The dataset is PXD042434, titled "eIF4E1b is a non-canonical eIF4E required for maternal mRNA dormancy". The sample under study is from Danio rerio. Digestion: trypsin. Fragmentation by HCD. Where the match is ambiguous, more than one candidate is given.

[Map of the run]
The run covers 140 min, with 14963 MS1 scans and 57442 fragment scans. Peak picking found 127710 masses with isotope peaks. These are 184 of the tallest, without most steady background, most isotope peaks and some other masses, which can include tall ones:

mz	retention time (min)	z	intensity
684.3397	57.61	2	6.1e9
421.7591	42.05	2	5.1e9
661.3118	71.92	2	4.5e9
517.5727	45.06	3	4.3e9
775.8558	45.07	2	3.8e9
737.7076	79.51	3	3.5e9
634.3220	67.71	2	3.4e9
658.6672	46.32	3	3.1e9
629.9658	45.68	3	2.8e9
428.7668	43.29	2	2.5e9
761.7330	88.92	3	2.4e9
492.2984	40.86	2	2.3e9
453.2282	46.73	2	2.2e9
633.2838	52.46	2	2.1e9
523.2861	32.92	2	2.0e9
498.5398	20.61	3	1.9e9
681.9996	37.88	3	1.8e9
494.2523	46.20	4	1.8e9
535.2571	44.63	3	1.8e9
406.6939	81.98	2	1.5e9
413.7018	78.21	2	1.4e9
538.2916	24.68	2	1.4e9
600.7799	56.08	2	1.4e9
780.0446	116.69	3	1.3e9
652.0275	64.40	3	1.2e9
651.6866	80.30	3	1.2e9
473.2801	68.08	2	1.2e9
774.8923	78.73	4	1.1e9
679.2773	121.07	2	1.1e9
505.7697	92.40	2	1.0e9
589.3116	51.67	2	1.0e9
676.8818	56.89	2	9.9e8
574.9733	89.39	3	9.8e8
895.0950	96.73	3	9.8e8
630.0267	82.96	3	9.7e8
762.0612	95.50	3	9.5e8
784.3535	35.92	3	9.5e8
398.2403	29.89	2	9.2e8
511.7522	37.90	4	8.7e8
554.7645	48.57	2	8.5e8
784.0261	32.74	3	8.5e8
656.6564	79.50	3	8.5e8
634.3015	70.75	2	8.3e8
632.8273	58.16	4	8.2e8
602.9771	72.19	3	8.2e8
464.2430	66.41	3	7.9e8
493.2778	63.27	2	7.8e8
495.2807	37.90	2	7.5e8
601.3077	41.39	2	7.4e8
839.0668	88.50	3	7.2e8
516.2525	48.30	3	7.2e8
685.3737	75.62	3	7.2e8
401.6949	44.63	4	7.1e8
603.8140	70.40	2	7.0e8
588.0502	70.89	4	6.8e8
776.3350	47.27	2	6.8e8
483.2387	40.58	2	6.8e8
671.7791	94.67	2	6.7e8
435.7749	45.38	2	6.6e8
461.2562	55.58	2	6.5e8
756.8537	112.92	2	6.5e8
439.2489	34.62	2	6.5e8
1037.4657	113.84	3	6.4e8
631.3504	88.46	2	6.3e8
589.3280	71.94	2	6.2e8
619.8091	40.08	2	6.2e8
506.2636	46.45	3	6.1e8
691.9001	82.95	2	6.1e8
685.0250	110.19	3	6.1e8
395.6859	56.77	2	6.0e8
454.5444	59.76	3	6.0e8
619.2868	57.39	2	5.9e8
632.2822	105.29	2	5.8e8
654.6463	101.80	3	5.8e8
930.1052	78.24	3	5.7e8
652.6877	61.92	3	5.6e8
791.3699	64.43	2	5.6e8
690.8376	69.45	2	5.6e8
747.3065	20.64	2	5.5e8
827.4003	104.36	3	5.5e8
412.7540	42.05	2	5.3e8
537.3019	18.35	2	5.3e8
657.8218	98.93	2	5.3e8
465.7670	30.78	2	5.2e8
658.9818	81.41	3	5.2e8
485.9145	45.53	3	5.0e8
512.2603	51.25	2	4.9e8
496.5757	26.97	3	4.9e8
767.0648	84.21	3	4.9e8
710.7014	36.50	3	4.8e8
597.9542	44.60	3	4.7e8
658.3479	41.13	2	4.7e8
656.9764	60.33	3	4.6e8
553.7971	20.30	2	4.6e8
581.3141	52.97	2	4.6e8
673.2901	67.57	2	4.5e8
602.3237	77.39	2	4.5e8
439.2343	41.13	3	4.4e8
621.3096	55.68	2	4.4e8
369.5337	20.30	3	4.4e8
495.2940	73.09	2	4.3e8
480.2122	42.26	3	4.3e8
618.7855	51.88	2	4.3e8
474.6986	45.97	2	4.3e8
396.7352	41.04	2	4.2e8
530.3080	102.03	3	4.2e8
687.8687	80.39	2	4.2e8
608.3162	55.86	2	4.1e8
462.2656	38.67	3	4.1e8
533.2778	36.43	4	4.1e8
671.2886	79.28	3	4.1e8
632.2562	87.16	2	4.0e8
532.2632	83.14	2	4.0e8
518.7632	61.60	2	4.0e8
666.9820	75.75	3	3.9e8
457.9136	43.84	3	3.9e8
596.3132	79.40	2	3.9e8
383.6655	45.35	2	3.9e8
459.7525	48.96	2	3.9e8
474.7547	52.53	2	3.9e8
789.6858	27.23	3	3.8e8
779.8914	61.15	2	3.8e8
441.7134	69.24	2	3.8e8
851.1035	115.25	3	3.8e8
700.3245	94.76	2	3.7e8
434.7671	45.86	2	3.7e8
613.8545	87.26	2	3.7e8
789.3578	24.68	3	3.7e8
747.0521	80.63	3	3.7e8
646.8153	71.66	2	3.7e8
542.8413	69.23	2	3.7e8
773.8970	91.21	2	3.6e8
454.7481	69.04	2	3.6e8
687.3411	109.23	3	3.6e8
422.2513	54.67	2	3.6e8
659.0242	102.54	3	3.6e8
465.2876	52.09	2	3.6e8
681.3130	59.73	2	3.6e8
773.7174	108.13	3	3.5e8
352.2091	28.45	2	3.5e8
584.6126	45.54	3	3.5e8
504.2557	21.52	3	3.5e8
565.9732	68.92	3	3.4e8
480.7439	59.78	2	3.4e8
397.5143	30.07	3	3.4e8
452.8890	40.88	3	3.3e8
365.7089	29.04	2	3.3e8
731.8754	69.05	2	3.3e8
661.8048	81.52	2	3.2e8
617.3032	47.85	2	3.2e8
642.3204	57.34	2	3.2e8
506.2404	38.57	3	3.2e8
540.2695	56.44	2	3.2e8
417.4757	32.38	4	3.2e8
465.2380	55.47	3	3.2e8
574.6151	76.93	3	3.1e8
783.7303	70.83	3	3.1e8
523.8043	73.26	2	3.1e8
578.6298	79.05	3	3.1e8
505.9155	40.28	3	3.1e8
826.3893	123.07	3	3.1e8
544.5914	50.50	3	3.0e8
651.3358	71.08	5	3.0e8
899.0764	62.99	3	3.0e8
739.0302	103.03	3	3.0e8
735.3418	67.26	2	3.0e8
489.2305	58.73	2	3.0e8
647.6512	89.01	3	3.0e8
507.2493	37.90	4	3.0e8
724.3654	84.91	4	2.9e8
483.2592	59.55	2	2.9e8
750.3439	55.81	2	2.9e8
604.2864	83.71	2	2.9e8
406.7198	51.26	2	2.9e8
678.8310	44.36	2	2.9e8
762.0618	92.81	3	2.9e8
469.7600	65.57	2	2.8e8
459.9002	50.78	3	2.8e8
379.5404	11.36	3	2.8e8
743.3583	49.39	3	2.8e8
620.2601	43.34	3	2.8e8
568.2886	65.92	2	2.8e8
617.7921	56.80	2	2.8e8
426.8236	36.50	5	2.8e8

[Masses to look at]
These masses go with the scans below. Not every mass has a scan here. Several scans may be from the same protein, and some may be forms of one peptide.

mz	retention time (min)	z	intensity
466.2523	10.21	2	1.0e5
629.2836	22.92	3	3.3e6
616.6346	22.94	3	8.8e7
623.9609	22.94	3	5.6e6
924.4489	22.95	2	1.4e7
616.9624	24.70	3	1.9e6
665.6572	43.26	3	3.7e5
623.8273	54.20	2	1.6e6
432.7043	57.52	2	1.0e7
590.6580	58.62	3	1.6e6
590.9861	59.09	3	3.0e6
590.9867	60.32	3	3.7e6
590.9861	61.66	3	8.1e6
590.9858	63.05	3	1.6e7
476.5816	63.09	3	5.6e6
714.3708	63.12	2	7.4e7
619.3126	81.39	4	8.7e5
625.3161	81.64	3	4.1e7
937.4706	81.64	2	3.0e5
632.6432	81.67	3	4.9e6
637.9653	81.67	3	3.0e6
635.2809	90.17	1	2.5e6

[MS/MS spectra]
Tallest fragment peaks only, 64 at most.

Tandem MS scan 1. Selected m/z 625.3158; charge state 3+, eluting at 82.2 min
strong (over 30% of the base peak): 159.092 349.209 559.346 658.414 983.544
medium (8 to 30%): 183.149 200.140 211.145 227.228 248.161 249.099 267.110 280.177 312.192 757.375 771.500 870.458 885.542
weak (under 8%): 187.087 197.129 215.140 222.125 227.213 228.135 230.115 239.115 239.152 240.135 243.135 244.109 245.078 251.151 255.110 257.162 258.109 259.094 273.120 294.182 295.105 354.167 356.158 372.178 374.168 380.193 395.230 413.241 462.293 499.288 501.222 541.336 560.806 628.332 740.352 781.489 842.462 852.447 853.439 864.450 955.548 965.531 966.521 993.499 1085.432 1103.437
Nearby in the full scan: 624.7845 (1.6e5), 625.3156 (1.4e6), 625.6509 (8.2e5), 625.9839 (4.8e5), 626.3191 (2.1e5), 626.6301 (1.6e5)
Explained peaks: imm W 159.092; internal PI-CO 183.149; internal VP 197.129; internal NI-CO 200.140; internal PI 211.145; internal IT 215.140; internal NI 228.135; internal QT 230.115; internal GW 244.109; internal DE 245.078; y2 248.161; b3-H2O 255.110; b3 273.120; y5++ 280.177; internal PIT-H2O 294.182; internal PIT 312.192; y3 349.209; b4-H2O 356.158; b4 374.168; internal PITT 413.241; y4 462.293; y5-H2O 541.336; y5 559.346; y6 658.414; y7 771.500; y8 885.542; b10-H2O 1085.432; b10 1103.437
Shortlist:
* GSQTQDEGWNIVPITTK [99%]

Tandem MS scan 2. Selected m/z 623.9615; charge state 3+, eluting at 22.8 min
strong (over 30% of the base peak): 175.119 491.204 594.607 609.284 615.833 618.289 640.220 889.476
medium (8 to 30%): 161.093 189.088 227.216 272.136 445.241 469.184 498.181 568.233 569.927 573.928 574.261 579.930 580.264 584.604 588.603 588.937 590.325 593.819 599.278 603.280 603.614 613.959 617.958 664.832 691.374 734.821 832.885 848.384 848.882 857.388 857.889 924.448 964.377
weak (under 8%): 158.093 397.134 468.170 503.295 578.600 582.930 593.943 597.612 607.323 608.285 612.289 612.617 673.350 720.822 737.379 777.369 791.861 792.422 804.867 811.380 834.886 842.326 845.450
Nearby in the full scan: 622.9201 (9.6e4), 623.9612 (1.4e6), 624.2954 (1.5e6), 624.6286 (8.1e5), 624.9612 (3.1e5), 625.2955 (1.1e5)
Explained peaks: y1-NH3 158.093; a2 161.093; y1 175.119; b2 189.088; y2-NH3 272.136; b4 397.134; y8++ 445.241; b9++ 491.204; y4 503.295; y5 590.325; y11-NH3++ 607.323; y11++ 615.833; parent-H2O+++ 617.958; parent-NH3+++ 618.289; b6 640.220; y12-NH3++ 664.832; y12++ 673.350; y6 691.374; b14++ 734.821; y13++ 737.379; y7 792.422; y15-NH3++ 832.885; b16++ 848.384; b16++ isotope 848.882; y8 889.476; b9-NH3 964.377
Shortlist:
* STGEQDQGRPTTSTLNR and a sodium ion in place of a proton (+21.982 Da), position not fixed by the fragments [90%]

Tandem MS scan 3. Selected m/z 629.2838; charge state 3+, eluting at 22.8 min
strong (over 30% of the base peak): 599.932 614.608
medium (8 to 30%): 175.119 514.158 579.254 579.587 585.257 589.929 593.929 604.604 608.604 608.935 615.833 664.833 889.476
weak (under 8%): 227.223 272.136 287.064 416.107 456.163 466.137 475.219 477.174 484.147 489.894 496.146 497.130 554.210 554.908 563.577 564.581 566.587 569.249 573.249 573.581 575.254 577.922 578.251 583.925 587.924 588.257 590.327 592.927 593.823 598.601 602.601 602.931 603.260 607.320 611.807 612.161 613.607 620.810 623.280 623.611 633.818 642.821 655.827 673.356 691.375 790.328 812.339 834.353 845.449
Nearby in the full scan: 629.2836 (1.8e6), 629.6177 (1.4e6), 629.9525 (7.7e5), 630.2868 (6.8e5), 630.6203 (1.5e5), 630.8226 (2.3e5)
Explained peaks: y1 175.119; y2-NH3 272.136; y15+++ 566.587; y5 590.327; y11-NH3++ 607.320; y11++ 615.833; parent-H2O+++ 623.280; parent-NH3+++ 623.611; y12-NH3++ 664.833; y6 691.375; y8 889.476
Shortlist:
* STGEQDQGRPTTSTLNR + a calcium ion in place of two protons (+37.947 Da) (site open) [40%]
* something else [60%]

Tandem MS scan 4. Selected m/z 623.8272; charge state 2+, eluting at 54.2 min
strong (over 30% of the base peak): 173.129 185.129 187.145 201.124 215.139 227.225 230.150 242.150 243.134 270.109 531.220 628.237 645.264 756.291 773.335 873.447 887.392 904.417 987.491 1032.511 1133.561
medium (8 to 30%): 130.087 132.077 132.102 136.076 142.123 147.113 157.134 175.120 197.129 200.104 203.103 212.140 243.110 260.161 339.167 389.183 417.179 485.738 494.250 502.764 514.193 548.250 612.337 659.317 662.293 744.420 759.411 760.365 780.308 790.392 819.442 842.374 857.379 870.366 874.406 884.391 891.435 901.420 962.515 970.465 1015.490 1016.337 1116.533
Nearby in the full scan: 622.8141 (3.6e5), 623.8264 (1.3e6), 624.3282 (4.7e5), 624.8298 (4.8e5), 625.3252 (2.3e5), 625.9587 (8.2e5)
Explained peaks: y1 132.102; a2 187.145; b2-H2O 197.129; b2 215.139; y2-H2O 242.150; y2-NH3 243.134; y2 260.161; internal PGD 270.109; internal PGDF 417.179; b9-NH3++ 485.738; b9++ 494.250; internal PGDFN 531.220; b6 612.337; internal PGDFNN 645.264; b7 759.411; b8 873.447; y8-NH3 887.392; y8 904.417; b9-NH3 970.465; b9 987.491; y9-NH3 1015.490; y9 1032.511; y10-NH3 1116.533; y10 1133.561
Shortlist:
* ITKPGDFNNQL [99%]

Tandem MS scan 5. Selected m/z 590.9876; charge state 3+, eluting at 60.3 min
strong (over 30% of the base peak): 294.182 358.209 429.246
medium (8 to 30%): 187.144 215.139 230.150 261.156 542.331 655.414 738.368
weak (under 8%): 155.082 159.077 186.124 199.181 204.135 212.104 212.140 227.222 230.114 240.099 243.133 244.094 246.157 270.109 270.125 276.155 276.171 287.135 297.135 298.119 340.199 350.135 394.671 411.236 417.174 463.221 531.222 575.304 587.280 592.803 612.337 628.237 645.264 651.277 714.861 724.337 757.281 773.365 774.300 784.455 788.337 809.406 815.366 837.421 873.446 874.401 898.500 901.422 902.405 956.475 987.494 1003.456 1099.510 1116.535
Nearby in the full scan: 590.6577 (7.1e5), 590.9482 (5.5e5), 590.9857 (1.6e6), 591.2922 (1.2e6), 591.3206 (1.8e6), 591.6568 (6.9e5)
Against scan 4, this peptide measures about 524.30 Da heavier. Recurring here: that scan's b2, b6, b8 and b9. Shifted by that mass: that scan's y2 to 784.455 (y8 here).
Explained peaks: internal PG 155.082; y2-H2O 186.124; a2 187.144; y2 204.135; internal PGG 212.104; internal TK-H2O 212.140; b2 215.139; internal TK 230.150; internal Q(+0.98)L 243.133; internal NQ(+0.98) 244.094; y3 261.156; internal PGD 270.109; y4-H2O 340.199; y4 358.209; y5 429.246; internal PGDFN 531.222; y6 542.331; b6 612.337; internal PGDFNN 645.264; y7 655.414; y14++ 714.861; y8 784.455; b8 873.446; y9 898.500; b9 987.494; b10-NH3 1099.510; b10 1116.535
Shortlist:
* ITKPGDFNNQ(+0.98)LLAPGGK [98%]

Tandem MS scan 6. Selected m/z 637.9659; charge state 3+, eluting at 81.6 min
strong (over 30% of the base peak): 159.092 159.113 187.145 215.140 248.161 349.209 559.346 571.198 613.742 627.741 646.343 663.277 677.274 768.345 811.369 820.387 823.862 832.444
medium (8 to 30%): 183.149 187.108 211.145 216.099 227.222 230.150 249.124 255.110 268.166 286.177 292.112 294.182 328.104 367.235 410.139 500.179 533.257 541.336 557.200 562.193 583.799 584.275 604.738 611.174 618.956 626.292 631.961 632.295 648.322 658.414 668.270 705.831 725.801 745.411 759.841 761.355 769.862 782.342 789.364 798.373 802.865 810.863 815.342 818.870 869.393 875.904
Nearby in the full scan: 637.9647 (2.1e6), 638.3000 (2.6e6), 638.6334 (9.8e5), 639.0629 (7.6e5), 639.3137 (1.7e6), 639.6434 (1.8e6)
Explained peaks: nothing assigned
Shortlist: unidentified

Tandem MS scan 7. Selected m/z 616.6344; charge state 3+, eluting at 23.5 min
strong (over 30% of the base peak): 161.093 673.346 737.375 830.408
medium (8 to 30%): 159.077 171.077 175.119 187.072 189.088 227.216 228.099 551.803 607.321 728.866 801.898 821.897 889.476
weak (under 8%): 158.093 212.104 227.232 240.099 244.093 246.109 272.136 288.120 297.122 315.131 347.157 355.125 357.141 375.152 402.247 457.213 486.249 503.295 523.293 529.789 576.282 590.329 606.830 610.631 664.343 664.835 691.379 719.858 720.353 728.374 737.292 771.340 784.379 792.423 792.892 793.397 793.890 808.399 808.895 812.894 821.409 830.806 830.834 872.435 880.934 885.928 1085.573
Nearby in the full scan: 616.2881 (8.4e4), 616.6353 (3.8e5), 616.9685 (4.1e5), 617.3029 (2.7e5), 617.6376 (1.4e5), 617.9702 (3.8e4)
Against scan 2, this peptide measures about 21.98 Da lighter. Shared peaks include scan 2's y1, y4, y5, y6, y7, y8, y12++ and y13++. Moved by the same mass: that scan's b4 to 375.152.
Explained peaks: y1-NH3 158.093; internal TG 159.077; a2 161.093; b2-H2O 171.077; y1 175.119; internal GE 187.072; b2 189.088; b3-H2O 228.099; internal QD 244.093; b3 246.109; y2-NH3 272.136; internal TGE 288.120; internal GEQ-H2O 297.122; internal GEQ 315.131; a4 347.157; b4-H2O 357.141; b4 375.152; y3 402.247; internal DQGR 457.213; y4 503.295; y9++ 523.293; y10++ 551.803; y5 590.329; y11-H2O++ 606.830; y11-NH3++ 607.321; parent-H2O+++ 610.631; y12-H2O++ 664.343; y12-NH3++ 664.835; y12++ 673.346; y6 691.379; y13-H2O++ 728.374; y13-NH3++ 728.866; y13++ 737.375; y7 792.423; y14-H2O++ 792.892; y14++ 801.898; y15-H2O++ 821.409; y15-NH3++ 821.897; y15++ 830.408; y16++ 880.934; y8 889.476; y10-NH3 1085.573
Shortlist:
* STGEQDQGRPTTSTLNR [99%]

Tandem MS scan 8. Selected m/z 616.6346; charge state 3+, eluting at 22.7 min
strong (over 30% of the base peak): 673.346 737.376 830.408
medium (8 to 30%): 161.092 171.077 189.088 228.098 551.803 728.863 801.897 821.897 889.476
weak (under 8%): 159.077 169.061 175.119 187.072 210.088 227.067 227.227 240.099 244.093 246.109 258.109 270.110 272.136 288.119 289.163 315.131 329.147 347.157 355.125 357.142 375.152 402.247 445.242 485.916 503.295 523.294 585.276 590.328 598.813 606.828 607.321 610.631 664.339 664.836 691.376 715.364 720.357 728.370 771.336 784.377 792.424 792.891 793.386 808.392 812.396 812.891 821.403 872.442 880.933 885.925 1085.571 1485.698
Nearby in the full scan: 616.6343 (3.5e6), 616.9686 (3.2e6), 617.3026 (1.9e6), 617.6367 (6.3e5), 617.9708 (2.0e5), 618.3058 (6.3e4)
Same precursor as scan 7. The peaks in common include scan 7's y8, y9++, y10++, y12++, y13++, y14++, y15++ and y16++.
Explained peaks: internal TG 159.077; a2 161.092; internal GE-H2O 169.061; b2-H2O 171.077; y1 175.119; internal GE 187.072; b2 189.088; b3-H2O 228.098; internal EQ-H2O 240.099; internal QD 244.093; b3 246.109; internal EQ 258.109; internal TGE-H2O 270.110; y2-NH3 272.136; internal TGE 288.119; y2 289.163; internal GEQ 315.131; a4 347.157; b4-H2O 357.142; b4 375.152; y3 402.247; y8++ 445.242; y4 503.295; y9++ 523.294; y10++ 551.803; y5 590.328; y11-H2O++ 606.828; y11-NH3++ 607.321; parent-H2O+++ 610.631; y12-H2O++ 664.339; y12-NH3++ 664.836; y12++ 673.346; y6 691.376; y13-H2O++ 728.370; y13-NH3++ 728.863; y13++ 737.376; y7 792.424; y14-H2O++ 792.891; y14-NH3++ 793.386; y14++ 801.897; y15-H2O++ 821.403; y15-NH3++ 821.897; y15++ 830.408; y8-NH3 872.442; y16++ 880.933; y8 889.476; y10-NH3 1085.571
Shortlist:
* STGEQDQGRPTTSTLNR [99%]

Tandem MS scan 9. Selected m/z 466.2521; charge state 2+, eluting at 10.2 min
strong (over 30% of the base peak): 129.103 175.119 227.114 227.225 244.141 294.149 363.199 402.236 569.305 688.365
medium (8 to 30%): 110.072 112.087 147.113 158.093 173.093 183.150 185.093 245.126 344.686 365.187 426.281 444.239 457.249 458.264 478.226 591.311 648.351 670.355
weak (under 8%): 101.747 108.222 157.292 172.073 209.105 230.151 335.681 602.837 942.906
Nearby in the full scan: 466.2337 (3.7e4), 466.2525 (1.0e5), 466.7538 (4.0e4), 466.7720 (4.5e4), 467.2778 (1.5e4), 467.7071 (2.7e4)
Explained peaks: imm R-NH3 112.087; y1-NH3 158.093; y1 175.119; b2-NH3 227.114; b2 244.141; y2-NH3 245.126; b6++ 335.681; y6++ 344.686; y3 363.199; parent-H2O++ 457.249; y4 478.226; b5 569.305; y5 591.311; b6 670.355; y6 688.365
Shortlist:
* SRPIDTSR [99%]

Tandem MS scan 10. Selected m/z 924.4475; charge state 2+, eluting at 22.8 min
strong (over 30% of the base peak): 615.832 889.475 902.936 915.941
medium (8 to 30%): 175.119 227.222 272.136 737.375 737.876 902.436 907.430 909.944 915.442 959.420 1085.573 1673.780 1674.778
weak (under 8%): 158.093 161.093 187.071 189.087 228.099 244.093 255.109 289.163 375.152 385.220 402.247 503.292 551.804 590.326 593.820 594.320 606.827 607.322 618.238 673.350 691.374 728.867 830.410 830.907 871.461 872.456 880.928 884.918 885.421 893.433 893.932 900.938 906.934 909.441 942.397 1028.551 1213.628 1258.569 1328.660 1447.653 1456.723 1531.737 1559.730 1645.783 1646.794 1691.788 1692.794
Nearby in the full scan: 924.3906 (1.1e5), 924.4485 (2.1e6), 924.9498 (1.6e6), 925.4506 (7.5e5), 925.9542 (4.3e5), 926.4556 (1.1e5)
Same neutral mass as scan 7, in a different charge state. The peaks in common include that scan's y5, y6, y8, y10++, y12++, y13++, y15++ and y16++.
Explained peaks: y1-NH3 158.093; a2 161.093; y1 175.119; internal GE 187.071; b2 189.087; b3-H2O 228.099; internal QD 244.093; y2-NH3 272.136; y2 289.163; b4 375.152; y3-NH3 385.220; y3 402.247; y4 503.292; y10++ 551.804; y5 590.326; y11-H2O++ 606.827; y11-NH3++ 607.322; y11++ 615.832; b6 618.238; y12++ 673.350; y6 691.374; y13-NH3++ 728.867; y13++ 737.375; y13++ isotope 737.876; y15++ 830.410; y15++ isotope 830.907; y8-H2O 871.461; y8-NH3 872.456; y16++ 880.928; y8 889.475; parent-H2O++ 915.442; parent-NH3++ 915.941; b9-NH3 942.397; b9 959.420; y9-NH3 1028.551; y10-NH3 1085.573; y11-NH3 1213.628; b12 1258.569; y12-NH3 1328.660; y13-NH3 1456.723; a15 1531.737; b15 1559.730; a16 1645.783; a16 isotope 1646.794; b16 1673.780; b16 isotope 1674.778
Shortlist:
* STGEQDQGRPTTSTLNR [99%]

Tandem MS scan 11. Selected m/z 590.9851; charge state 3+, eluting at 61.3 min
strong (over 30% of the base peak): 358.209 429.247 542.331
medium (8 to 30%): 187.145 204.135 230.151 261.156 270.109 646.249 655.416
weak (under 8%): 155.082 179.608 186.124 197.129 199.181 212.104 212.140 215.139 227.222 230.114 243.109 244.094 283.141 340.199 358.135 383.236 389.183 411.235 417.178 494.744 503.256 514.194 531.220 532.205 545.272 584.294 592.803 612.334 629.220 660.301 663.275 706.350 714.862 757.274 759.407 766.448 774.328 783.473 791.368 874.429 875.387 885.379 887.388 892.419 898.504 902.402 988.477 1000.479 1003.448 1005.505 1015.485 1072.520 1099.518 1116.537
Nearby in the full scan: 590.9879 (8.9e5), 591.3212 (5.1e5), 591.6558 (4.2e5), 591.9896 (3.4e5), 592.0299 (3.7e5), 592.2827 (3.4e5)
The same precursor as scan 5. A modification may sit on another residue here, which would move the fragments between the two sites. Shared peaks include that scan's y2, y3, y4, y5, y6, y7, y9 and y14++.
Explained peaks: internal PG 155.082; y4++ 179.608; y2-H2O 186.124; a2 187.145; b2-H2O 197.129; y2 204.135; internal PGG 212.104; internal TK-H2O 212.140; b2 215.139; internal TK 230.151; internal N(+0.98)Q 244.094; y3 261.156; internal PGD 270.109; internal APGG 283.141; y4-H2O 340.199; internal NN(+0.98)Q 358.135; y4 358.209; internal PGDF 417.178; y5 429.247; b9++ 494.744; internal PGDFN 531.220; y6 542.331; b6 612.334; internal PGDFNN(+0.98) 646.249; y7 655.416; y14-NH3++ 706.350; y14++ 714.862; b7 759.407; y8-NH3 766.448; y8 783.473; y9 898.504; b9 988.477; b10-NH3 1099.518; b10 1116.537
Shortlist:
* ITKPGDFNN(+0.98)QLLAPGGK [65%]
* ITKPGDFN(+0.98)NQLLAPGGK [35%]
Positional isomers that this scan does not fully resolve.

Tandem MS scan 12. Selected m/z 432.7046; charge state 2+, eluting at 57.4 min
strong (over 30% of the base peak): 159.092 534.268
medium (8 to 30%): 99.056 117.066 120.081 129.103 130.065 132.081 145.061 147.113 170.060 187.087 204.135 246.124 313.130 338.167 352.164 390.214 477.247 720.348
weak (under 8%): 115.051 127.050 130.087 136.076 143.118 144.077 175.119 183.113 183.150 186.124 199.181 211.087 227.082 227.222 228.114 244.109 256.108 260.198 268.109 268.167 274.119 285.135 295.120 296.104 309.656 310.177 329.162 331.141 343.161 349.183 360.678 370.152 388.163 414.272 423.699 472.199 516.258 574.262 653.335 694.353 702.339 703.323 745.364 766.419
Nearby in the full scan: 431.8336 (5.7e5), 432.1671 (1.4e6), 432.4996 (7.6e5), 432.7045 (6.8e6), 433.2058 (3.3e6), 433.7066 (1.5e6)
Explained peaks: a2 117.066; b2-H2O 127.050; y1-H2O 129.103; y1-NH3 130.087; b2 145.061; y1 147.113; imm W 159.092; y2-H2O 186.124; y2 204.135; internal WG 244.109; internal SW-CO 246.124; internal SW-H2O 256.108; internal SW 274.119; b3-H2O 313.130; b3 331.141; y6-NH3++ 352.164; y6++ 360.678; b4-H2O 370.152; b4 388.163; y3 390.214; parent-H2O++ 423.699; y4 477.247; y5-H2O 516.258; y5 534.268; y6-H2O 702.339; y6-NH3 703.323; y6 720.348
Shortlist:
* GSWGSWGK [99%]

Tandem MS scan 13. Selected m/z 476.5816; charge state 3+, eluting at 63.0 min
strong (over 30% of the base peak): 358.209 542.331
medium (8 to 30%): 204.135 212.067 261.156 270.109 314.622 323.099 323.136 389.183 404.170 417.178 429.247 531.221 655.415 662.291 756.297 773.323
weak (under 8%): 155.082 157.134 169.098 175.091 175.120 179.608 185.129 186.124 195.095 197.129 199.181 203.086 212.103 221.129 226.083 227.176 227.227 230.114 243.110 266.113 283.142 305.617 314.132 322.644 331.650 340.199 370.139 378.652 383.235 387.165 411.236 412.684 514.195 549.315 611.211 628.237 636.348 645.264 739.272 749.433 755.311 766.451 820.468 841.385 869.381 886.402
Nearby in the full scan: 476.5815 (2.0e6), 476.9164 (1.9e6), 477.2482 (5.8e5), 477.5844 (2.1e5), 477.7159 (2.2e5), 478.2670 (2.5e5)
Relative to scan 5, this peptide measures about 343.22 Da lighter. The peaks in common include that scan's y2, y3, y4, y5, y6 and y7. Moved by the same mass: that scan's b10 to 773.323 (b7 here).
Explained peaks: b2 155.082; internal LA-CO 157.134; internal AP 169.098; y4++ 179.608; internal LA 185.129; y2-H2O 186.124; internal LL-CO 199.181; y2 204.135; internal PGG 212.103; internal LL 227.176; internal NQ 243.110; y3 261.156; b3 270.109; internal APGG 283.142; y4-H2O 340.199; y4 358.209; a4 389.183; b4 417.178; y5 429.247; b5-NH3 514.195; b5 531.221; y6 542.331; b6-NH3 628.237; b6 645.264; y7 655.415; b7-H2O 755.311; b7-NH3 756.297; y8-NH3 766.451; b7 773.323; b8-NH3 869.381; b8 886.402
Shortlist:
* PGDFNNQLLAPGGK [99%]

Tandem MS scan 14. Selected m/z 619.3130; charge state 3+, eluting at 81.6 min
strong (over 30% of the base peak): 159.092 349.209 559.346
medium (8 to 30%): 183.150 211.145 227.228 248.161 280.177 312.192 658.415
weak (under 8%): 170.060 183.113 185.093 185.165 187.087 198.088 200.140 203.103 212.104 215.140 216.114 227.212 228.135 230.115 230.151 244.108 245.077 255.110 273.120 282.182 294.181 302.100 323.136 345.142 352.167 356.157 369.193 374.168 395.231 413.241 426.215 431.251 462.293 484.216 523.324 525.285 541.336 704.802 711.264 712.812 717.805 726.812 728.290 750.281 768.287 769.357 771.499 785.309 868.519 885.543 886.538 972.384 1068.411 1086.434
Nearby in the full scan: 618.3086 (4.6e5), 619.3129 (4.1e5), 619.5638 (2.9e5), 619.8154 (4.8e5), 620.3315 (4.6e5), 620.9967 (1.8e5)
Explained peaks: nothing assigned
Shortlist: no confident match

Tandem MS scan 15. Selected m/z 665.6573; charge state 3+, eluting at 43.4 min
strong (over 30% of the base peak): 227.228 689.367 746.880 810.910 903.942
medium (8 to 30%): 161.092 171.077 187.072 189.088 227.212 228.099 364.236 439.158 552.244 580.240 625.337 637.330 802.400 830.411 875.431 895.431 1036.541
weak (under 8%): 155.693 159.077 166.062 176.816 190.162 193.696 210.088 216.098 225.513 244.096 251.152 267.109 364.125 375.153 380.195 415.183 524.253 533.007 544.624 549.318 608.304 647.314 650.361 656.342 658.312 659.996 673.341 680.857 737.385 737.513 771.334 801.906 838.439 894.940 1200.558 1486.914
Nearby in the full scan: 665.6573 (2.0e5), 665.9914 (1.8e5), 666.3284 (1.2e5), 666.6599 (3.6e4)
Against scan 8, the neutral mass is about 147.07 Da heavier. Shared peaks include scan 8's b2 and b4. Shifted by that mass, divided by the ion's charge: scan 8's y3 to 549.318 (y4 here), y4 to 650.361 (y5 here), y6 to 838.439 (y7 here), y8 to 1036.541 (y9 here), y10++ to 625.337 (y11++ here).
Explained peaks: internal TG 159.077; a2 161.092; b2-H2O 171.077; internal GE 187.072; b2 189.088; b3-H2O 228.099; b4 375.153; y4 549.318; y11++ 625.337; y5 650.361; y12-NH3++ 680.857; y12++ 689.367; y13++ 746.880; y14-H2O++ 801.906; y14-NH3++ 802.400; y14++ 810.910; y7 838.439; y15++ 875.431; y16-H2O++ 894.940; y16-NH3++ 895.431; y16++ 903.942; y9 1036.541
Shortlist:
* STGEQDQGRPTTSTLNRF [99%]

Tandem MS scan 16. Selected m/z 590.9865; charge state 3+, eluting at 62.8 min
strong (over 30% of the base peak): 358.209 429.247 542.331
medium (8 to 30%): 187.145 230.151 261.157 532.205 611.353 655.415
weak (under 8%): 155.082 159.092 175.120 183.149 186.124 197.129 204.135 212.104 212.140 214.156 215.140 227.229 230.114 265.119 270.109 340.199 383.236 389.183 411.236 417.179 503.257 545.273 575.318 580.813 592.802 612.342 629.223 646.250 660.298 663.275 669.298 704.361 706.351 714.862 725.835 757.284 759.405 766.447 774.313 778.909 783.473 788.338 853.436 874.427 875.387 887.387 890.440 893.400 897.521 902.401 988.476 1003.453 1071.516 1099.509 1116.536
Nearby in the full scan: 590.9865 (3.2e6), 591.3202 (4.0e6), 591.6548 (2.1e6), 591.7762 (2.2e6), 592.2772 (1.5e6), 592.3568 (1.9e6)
The same precursor as scan 5, but 2 min later. A modification may sit on another residue here, which would move the fragments between the two sites. Recurring here: scan 5's b10, y2, y3, y4, y5, y6, y7 and y14++.
Explained peaks: internal PG 155.082; y2-H2O 186.124; a2 187.145; b2-H2O 197.129; y2 204.135; internal PGG 212.104; internal TK-H2O 212.140; b2 215.140; internal TK 230.151; y3 261.157; internal PGD 270.109; y4-H2O 340.199; y4 358.209; internal PGDF 417.179; y5 429.247; internal PGDFN(+0.98) 532.205; y6 542.331; b6 612.342; internal PGDFN(+0.98)N 646.250; y7 655.415; y14-NH3++ 706.351; y14++ 714.862; b7 759.405; y8-NH3 766.447; y15++ 778.909; y8 783.473; b8 874.427; y9 897.521; b9 988.476; b10-NH3 1099.509; b10 1116.536
Shortlist:
* ITKPGDFN(+0.98)NQLLAPGGK [95%]

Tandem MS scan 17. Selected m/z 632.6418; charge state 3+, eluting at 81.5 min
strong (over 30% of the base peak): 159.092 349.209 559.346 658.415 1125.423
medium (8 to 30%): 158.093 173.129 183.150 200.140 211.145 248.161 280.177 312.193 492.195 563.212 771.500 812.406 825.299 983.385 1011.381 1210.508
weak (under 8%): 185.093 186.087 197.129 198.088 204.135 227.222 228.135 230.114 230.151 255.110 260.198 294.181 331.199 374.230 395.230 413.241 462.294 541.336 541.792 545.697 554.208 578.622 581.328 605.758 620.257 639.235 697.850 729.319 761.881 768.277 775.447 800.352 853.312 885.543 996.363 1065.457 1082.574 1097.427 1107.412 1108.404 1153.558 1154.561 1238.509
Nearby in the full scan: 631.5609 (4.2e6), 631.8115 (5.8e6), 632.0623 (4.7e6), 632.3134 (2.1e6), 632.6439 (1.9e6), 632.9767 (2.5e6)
Compared with scan 1, the neutral mass is about 21.98 Da heavier. Recurring here: that scan's y2, y3, y4, y5, y5++, y6, y7 and y8. Moved by the same mass: scan 1's b10 to 1125.423.
Explained peaks: imm W 159.092; internal PI-CO 183.150; internal VP 197.129; internal NI-CO 200.140; internal PI 211.145; internal NI 228.135; internal QT 230.114; y2-H2O 230.151; y2 248.161; b3-H2O 255.110; y5++ 280.177; internal PIT-H2O 294.181; internal PIT 312.193; y3-H2O 331.199; y3 349.209; internal PITT 413.241; y4 462.294; y5-H2O 541.336; y5 559.346; y6 658.415; y12++ 697.850; y13++ 761.881; b7 768.277; y7 771.500; y14++ 812.406; b8 825.299; y8 885.543; a9 983.385; b9 1011.381; a10 1097.427; b10-H2O 1107.412; b10-NH3 1108.404; b10 1125.423; a11 1210.508; b11 1238.509
Shortlist:
* GSQTQDEGWNIVPITTK and a sodium ion in place of a proton (+21.982 Da), position not fixed by the fragments [90%]

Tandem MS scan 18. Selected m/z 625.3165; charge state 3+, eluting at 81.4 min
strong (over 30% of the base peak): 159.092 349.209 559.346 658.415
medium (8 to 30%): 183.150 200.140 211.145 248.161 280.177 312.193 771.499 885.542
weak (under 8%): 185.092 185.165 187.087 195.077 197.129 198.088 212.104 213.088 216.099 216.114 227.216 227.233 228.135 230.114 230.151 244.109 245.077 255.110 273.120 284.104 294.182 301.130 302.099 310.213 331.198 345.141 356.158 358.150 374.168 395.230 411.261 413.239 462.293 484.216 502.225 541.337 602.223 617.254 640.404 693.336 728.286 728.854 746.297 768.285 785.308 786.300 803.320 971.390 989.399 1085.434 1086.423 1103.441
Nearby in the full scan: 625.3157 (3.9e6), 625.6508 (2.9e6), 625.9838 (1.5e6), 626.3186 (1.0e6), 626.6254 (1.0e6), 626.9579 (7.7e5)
The same precursor as scan 1. The peaks in common include scan 1's y2, y3, y4, y5, y5++, y6, y7 and y8.
Explained peaks: imm W 159.092; internal PI-CO 183.150; internal VP 197.129; internal SQ-H2O 198.088; internal NI-CO 200.140; internal PI 211.145; internal QT-H2O 212.104; internal SQ 216.099; internal GW-CO 216.114; internal NI 228.135; internal QT 230.114; y2-H2O 230.151; internal GW 244.109; internal DE 245.077; y2 248.161; b3-H2O 255.110; b3 273.120; y5++ 280.177; internal PIT-H2O 294.182; internal WN 301.130; internal DEG 302.099; internal IVP 310.213; internal PIT 312.193; y3-H2O 331.198; internal TQD 345.141; y3 349.209; b4-H2O 356.158; internal GWN 358.150; b4 374.168; internal VPIT 411.261; internal PITT 413.239; y4 462.293; b5-H2O 484.216; b5 502.225; y5-H2O 541.337; y5 559.346; b6 617.254; y6-H2O 640.404; y6 658.415; b7-H2O 728.286; b7 746.297; y7 771.499; b8-H2O 785.308; b8 803.320; y8 885.542; b9-H2O 971.390; b9 989.399; b10-H2O 1085.434; b10-NH3 1086.423; b10 1103.441
Shortlist:
* GSQTQDEGWNIVPITTK [99%]

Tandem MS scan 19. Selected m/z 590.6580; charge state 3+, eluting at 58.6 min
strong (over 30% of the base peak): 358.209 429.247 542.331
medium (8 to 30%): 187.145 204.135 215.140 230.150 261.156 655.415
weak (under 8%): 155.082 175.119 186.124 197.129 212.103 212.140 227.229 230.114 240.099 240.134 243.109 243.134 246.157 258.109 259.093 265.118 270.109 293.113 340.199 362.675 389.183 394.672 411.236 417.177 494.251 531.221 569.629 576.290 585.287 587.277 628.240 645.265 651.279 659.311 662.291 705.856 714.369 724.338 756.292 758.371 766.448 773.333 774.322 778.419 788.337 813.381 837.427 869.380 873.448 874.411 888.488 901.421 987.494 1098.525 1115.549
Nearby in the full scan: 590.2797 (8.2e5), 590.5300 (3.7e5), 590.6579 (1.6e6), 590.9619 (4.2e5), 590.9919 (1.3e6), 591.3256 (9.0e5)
Compared with scan 16, the neutral mass is about 0.99 Da lighter. The peaks in common include scan 16's b2, y2, y3, y4, y5, y6 and y7. Shifted by that mass, divided by the ion's charge: scan 16's b8 to 873.448, b9 to 987.494, b10 to 1115.549, y14++ to 714.369, y15++ to 778.419.
Explained peaks: internal PG 155.082; y2-H2O 186.124; a2 187.145; b2-H2O 197.129; y2 204.135; internal PGG 212.103; internal TK-H2O 212.140; b2 215.140; internal TK 230.150; internal NQ 243.109; y3 261.156; internal PGD 270.109; y4-H2O 340.199; y4 358.209; internal PGDF 417.177; y5 429.247; b9++ 494.251; internal PGDFN 531.221; y6 542.331; internal PGDFNN 645.265; y7 655.415; y14-NH3++ 705.856; y14++ 714.369; y8-NH3 766.448; y15++ 778.419; b8 873.448; b9 987.494; b10-NH3 1098.525; b10 1115.549
Shortlist:
* ITKPGDFNNQLLAPGGK [99%]

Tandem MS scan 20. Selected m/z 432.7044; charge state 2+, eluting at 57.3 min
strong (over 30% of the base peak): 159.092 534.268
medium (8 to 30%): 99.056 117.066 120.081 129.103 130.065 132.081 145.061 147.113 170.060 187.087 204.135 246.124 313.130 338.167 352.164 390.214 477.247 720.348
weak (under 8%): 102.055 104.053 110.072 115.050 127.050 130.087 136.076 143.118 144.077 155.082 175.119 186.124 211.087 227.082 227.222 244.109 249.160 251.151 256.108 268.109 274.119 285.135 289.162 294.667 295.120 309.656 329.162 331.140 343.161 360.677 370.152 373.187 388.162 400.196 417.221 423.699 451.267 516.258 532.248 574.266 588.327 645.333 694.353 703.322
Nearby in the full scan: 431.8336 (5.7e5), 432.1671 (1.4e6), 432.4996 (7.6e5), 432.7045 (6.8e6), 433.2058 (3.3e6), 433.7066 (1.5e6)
Same precursor as scan 12 and at about the same time. Recurring here: scan 12's b4, y1, y2, y3, y4, y5, y6 and y6++.
Explained peaks: a2 117.066; b2-H2O 127.050; y1-H2O 129.103; y1-NH3 130.087; b2 145.061; y1 147.113; imm W 159.092; y2-H2O 186.124; y2 204.135; internal WG 244.109; internal SW-CO 246.124; internal SW-H2O 256.108; internal SW 274.119; b3-H2O 313.130; b3 331.140; y6-NH3++ 352.164; y6++ 360.677; b4-H2O 370.152; y3-NH3 373.187; b4 388.162; y3 390.214; parent-H2O++ 423.699; y4 477.247; y5-H2O 516.258; y5 534.268; y6-NH3 703.322; y6 720.348
Shortlist:
* GSWGSWGK [99%]

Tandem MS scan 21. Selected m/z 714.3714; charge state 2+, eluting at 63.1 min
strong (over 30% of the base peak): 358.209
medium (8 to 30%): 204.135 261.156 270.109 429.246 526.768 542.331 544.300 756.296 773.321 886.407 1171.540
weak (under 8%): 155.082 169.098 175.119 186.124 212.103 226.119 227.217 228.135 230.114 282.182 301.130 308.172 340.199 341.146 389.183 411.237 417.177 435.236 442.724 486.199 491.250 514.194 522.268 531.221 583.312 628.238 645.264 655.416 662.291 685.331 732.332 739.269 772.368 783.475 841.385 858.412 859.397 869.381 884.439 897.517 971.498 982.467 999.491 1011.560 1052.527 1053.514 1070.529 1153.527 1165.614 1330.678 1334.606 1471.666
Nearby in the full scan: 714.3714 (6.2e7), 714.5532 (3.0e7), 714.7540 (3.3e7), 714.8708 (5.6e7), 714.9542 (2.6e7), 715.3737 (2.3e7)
Same neutral mass as scan 13, in a different charge state and at about the same time. Recurring here: scan 13's b7, b8, y2, y3, y4, y5, y6 and y7.
Explained peaks: b2 155.082; internal AP 169.098; y2-H2O 186.124; y2 204.135; internal PGG 212.103; internal APG 226.119; y3 261.156; b3 270.109; internal LAP 282.182; y4-H2O 340.199; y4 358.209; a4 389.183; b4 417.177; y5 429.246; b5-NH3 514.194; b5 531.221; y6 542.331; b6-NH3 628.238; b6 645.264; y7 655.416; b7-NH3 756.296; b7 773.321; y8 783.475; a8 858.412; b8-NH3 869.381; b8 886.407; y9 897.517; a9 971.498; b9-NH3 982.467; b9 999.491; y10 1011.560; b10-H2O 1052.527; b10 1070.529; y13 1330.678
Shortlist:
* PGDFNNQLLAPGGK [99%]

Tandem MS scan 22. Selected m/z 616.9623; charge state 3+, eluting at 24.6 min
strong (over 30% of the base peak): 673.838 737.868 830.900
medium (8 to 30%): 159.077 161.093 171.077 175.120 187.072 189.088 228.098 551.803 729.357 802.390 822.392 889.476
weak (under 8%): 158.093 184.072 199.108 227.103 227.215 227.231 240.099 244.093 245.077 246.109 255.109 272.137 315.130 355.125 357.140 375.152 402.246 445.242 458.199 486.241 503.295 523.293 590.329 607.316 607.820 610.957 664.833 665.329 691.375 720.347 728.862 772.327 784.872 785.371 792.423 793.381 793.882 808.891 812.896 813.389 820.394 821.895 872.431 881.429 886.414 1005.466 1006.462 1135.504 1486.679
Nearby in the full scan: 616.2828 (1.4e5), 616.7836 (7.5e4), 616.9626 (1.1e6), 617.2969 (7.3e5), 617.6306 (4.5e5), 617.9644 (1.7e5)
Compared with scan 8, this peptide measures about 0.98 Da heavier. The peaks in common include scan 8's y4, y5, y6, y7, y8, y8++, y9++ and y10++. Moved by the same mass, divided by the ion's charge: that scan's y12++ to 673.838, y13++ to 737.868, y14++ to 802.390, y15++ to 830.900, y16++ to 881.429.
Explained peaks: y1-NH3 158.093; internal TG 159.077; a2 161.093; b2-H2O 171.077; y1 175.120; internal GE 187.072; b2 189.088; internal PT 199.108; b3-H2O 228.098; internal QD 244.093; internal DQ(+0.98) 245.077; b3 246.109; y2-NH3 272.137; internal GEQ 315.130; b4-H2O 357.140; b4 375.152; y3 402.246; y8++ 445.242; internal DQ(+0.98)GR 458.199; y4 503.295; y9++ 523.293; y10++ 551.803; y5 590.329; y11-H2O++ 607.316; parent-H2O+++ 610.957; y12-H2O++ 664.833; y12-NH3++ 665.329; y12++ 673.838; y6 691.375; y13-H2O++ 728.862; y13-NH3++ 729.357; y13++ 737.868; y7 792.423; y14-H2O++ 793.381; y14-NH3++ 793.882; y14++ 802.390; y15-H2O++ 821.895; y15-NH3++ 822.392; y15++ 830.900; y16++ 881.429; y8 889.476
Shortlist:
* STGEQDQ(+0.98)GRPTTSTLNR [95%]

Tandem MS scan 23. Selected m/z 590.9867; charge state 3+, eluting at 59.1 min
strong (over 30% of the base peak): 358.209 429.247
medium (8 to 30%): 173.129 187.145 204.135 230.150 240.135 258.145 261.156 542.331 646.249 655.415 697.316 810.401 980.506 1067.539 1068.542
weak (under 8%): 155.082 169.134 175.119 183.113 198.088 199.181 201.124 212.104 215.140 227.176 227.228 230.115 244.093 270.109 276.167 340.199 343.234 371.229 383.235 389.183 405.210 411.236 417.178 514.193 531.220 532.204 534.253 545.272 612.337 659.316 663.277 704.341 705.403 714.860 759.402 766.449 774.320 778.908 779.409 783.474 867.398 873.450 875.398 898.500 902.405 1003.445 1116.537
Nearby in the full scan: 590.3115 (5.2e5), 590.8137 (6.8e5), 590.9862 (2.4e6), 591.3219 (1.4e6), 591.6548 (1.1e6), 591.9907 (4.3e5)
The same precursor as scan 16, but 4 min earlier. A modification may sit on another residue here, which would move the fragments between the two sites. Shared peaks include that scan's y3, y4, y5, y6, y7, y8, y14++ and y15++.
Explained peaks: internal PG 155.082; a2 187.145; internal LL-CO 199.181; y2 204.135; internal PGG 212.104; b2 215.140; internal LL 227.176; internal TK 230.150; internal N(+0.98)Q 244.093; y3 261.156; internal PGD 270.109; y4-H2O 340.199; b3 343.234; y4 358.209; internal PGDF 417.178; y5 429.247; internal PGDFN 531.220; y6 542.331; b6 612.337; internal PGDFNN(+0.98) 646.249; y7 655.415; y14++ 714.860; b7 759.402; y8-NH3 766.449; y15++ 778.908; y15++ isotope 779.409; y8 783.474; b8 873.450; y9 898.500; b10 1116.537
Shortlist:
* ITKPGDFNN(+0.98)QLLAPGGK [95%]

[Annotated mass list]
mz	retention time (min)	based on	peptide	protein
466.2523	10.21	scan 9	SRPIDTSR	eif4g1a
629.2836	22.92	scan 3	STGEQDQGRPTTSTLNR, carrying a calcium ion in place of two protons (+37.947 Da) at an undetermined site (only a guess)	eif4g1a, if the peptide is right
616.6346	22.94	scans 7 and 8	STGEQDQGRPTTSTLNR	eif4g1a
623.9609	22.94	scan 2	STGEQDQGRPTTSTLNR with a sodium ion in place of a proton (+21.982 Da) (unlocalised)	eif4g1a
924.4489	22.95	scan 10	STGEQDQGRPTTSTLNR	eif4g1a
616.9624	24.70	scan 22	STGEQDQ(+0.98)GRPTTSTLNR	eif4g1a
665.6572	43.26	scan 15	STGEQDQGRPTTSTLNRF	eif4g1a
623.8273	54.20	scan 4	ITKPGDFNNQL	eif4g1a
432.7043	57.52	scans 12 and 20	GSWGSWGK	eif4g1a
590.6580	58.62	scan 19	ITKPGDFNNQLLAPGGK	eif4g1a
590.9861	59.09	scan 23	ITKPGDFNN(+0.98)QLLAPGGK	eif4g1a
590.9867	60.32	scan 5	ITKPGDFNNQ(+0.98)LLAPGGK	eif4g1a
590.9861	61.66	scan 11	ITKPGDFNN(+0.98)QLLAPGGK (site uncertain)	eif4g1a
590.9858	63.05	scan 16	ITKPGDFN(+0.98)NQLLAPGGK	eif4g1a
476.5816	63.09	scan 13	PGDFNNQLLAPGGK	eif4g1a
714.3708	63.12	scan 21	PGDFNNQLLAPGGK	eif4g1a
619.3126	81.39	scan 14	unlabelled	-
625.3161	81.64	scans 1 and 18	GSQTQDEGWNIVPITTK	eif4g1a
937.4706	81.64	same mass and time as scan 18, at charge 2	GSQTQDEGWNIVPITTK	eif4g1a
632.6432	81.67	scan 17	GSQTQDEGWNIVPITTK with a sodium ion in place of a proton (+21.982 Da); the site is not settled	eif4g1a
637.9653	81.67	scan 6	unlabelled	-
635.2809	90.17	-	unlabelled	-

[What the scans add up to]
- Scans 1, 2, 4, 5, 7, 8, 9, 10, 11, 12, 13, 15, 16, 17, 18, 19, 20, 21, 22 and 23: 8 peptides of Eukaryotic translation initiation factor 4 gamma 1a isoform X1 (eif4g1a, A0A8M3B020). These scans cover residues 1070-1094, 1098-1122 and 1132-1149 of its 1640 residues. Scan 3 may belong here too.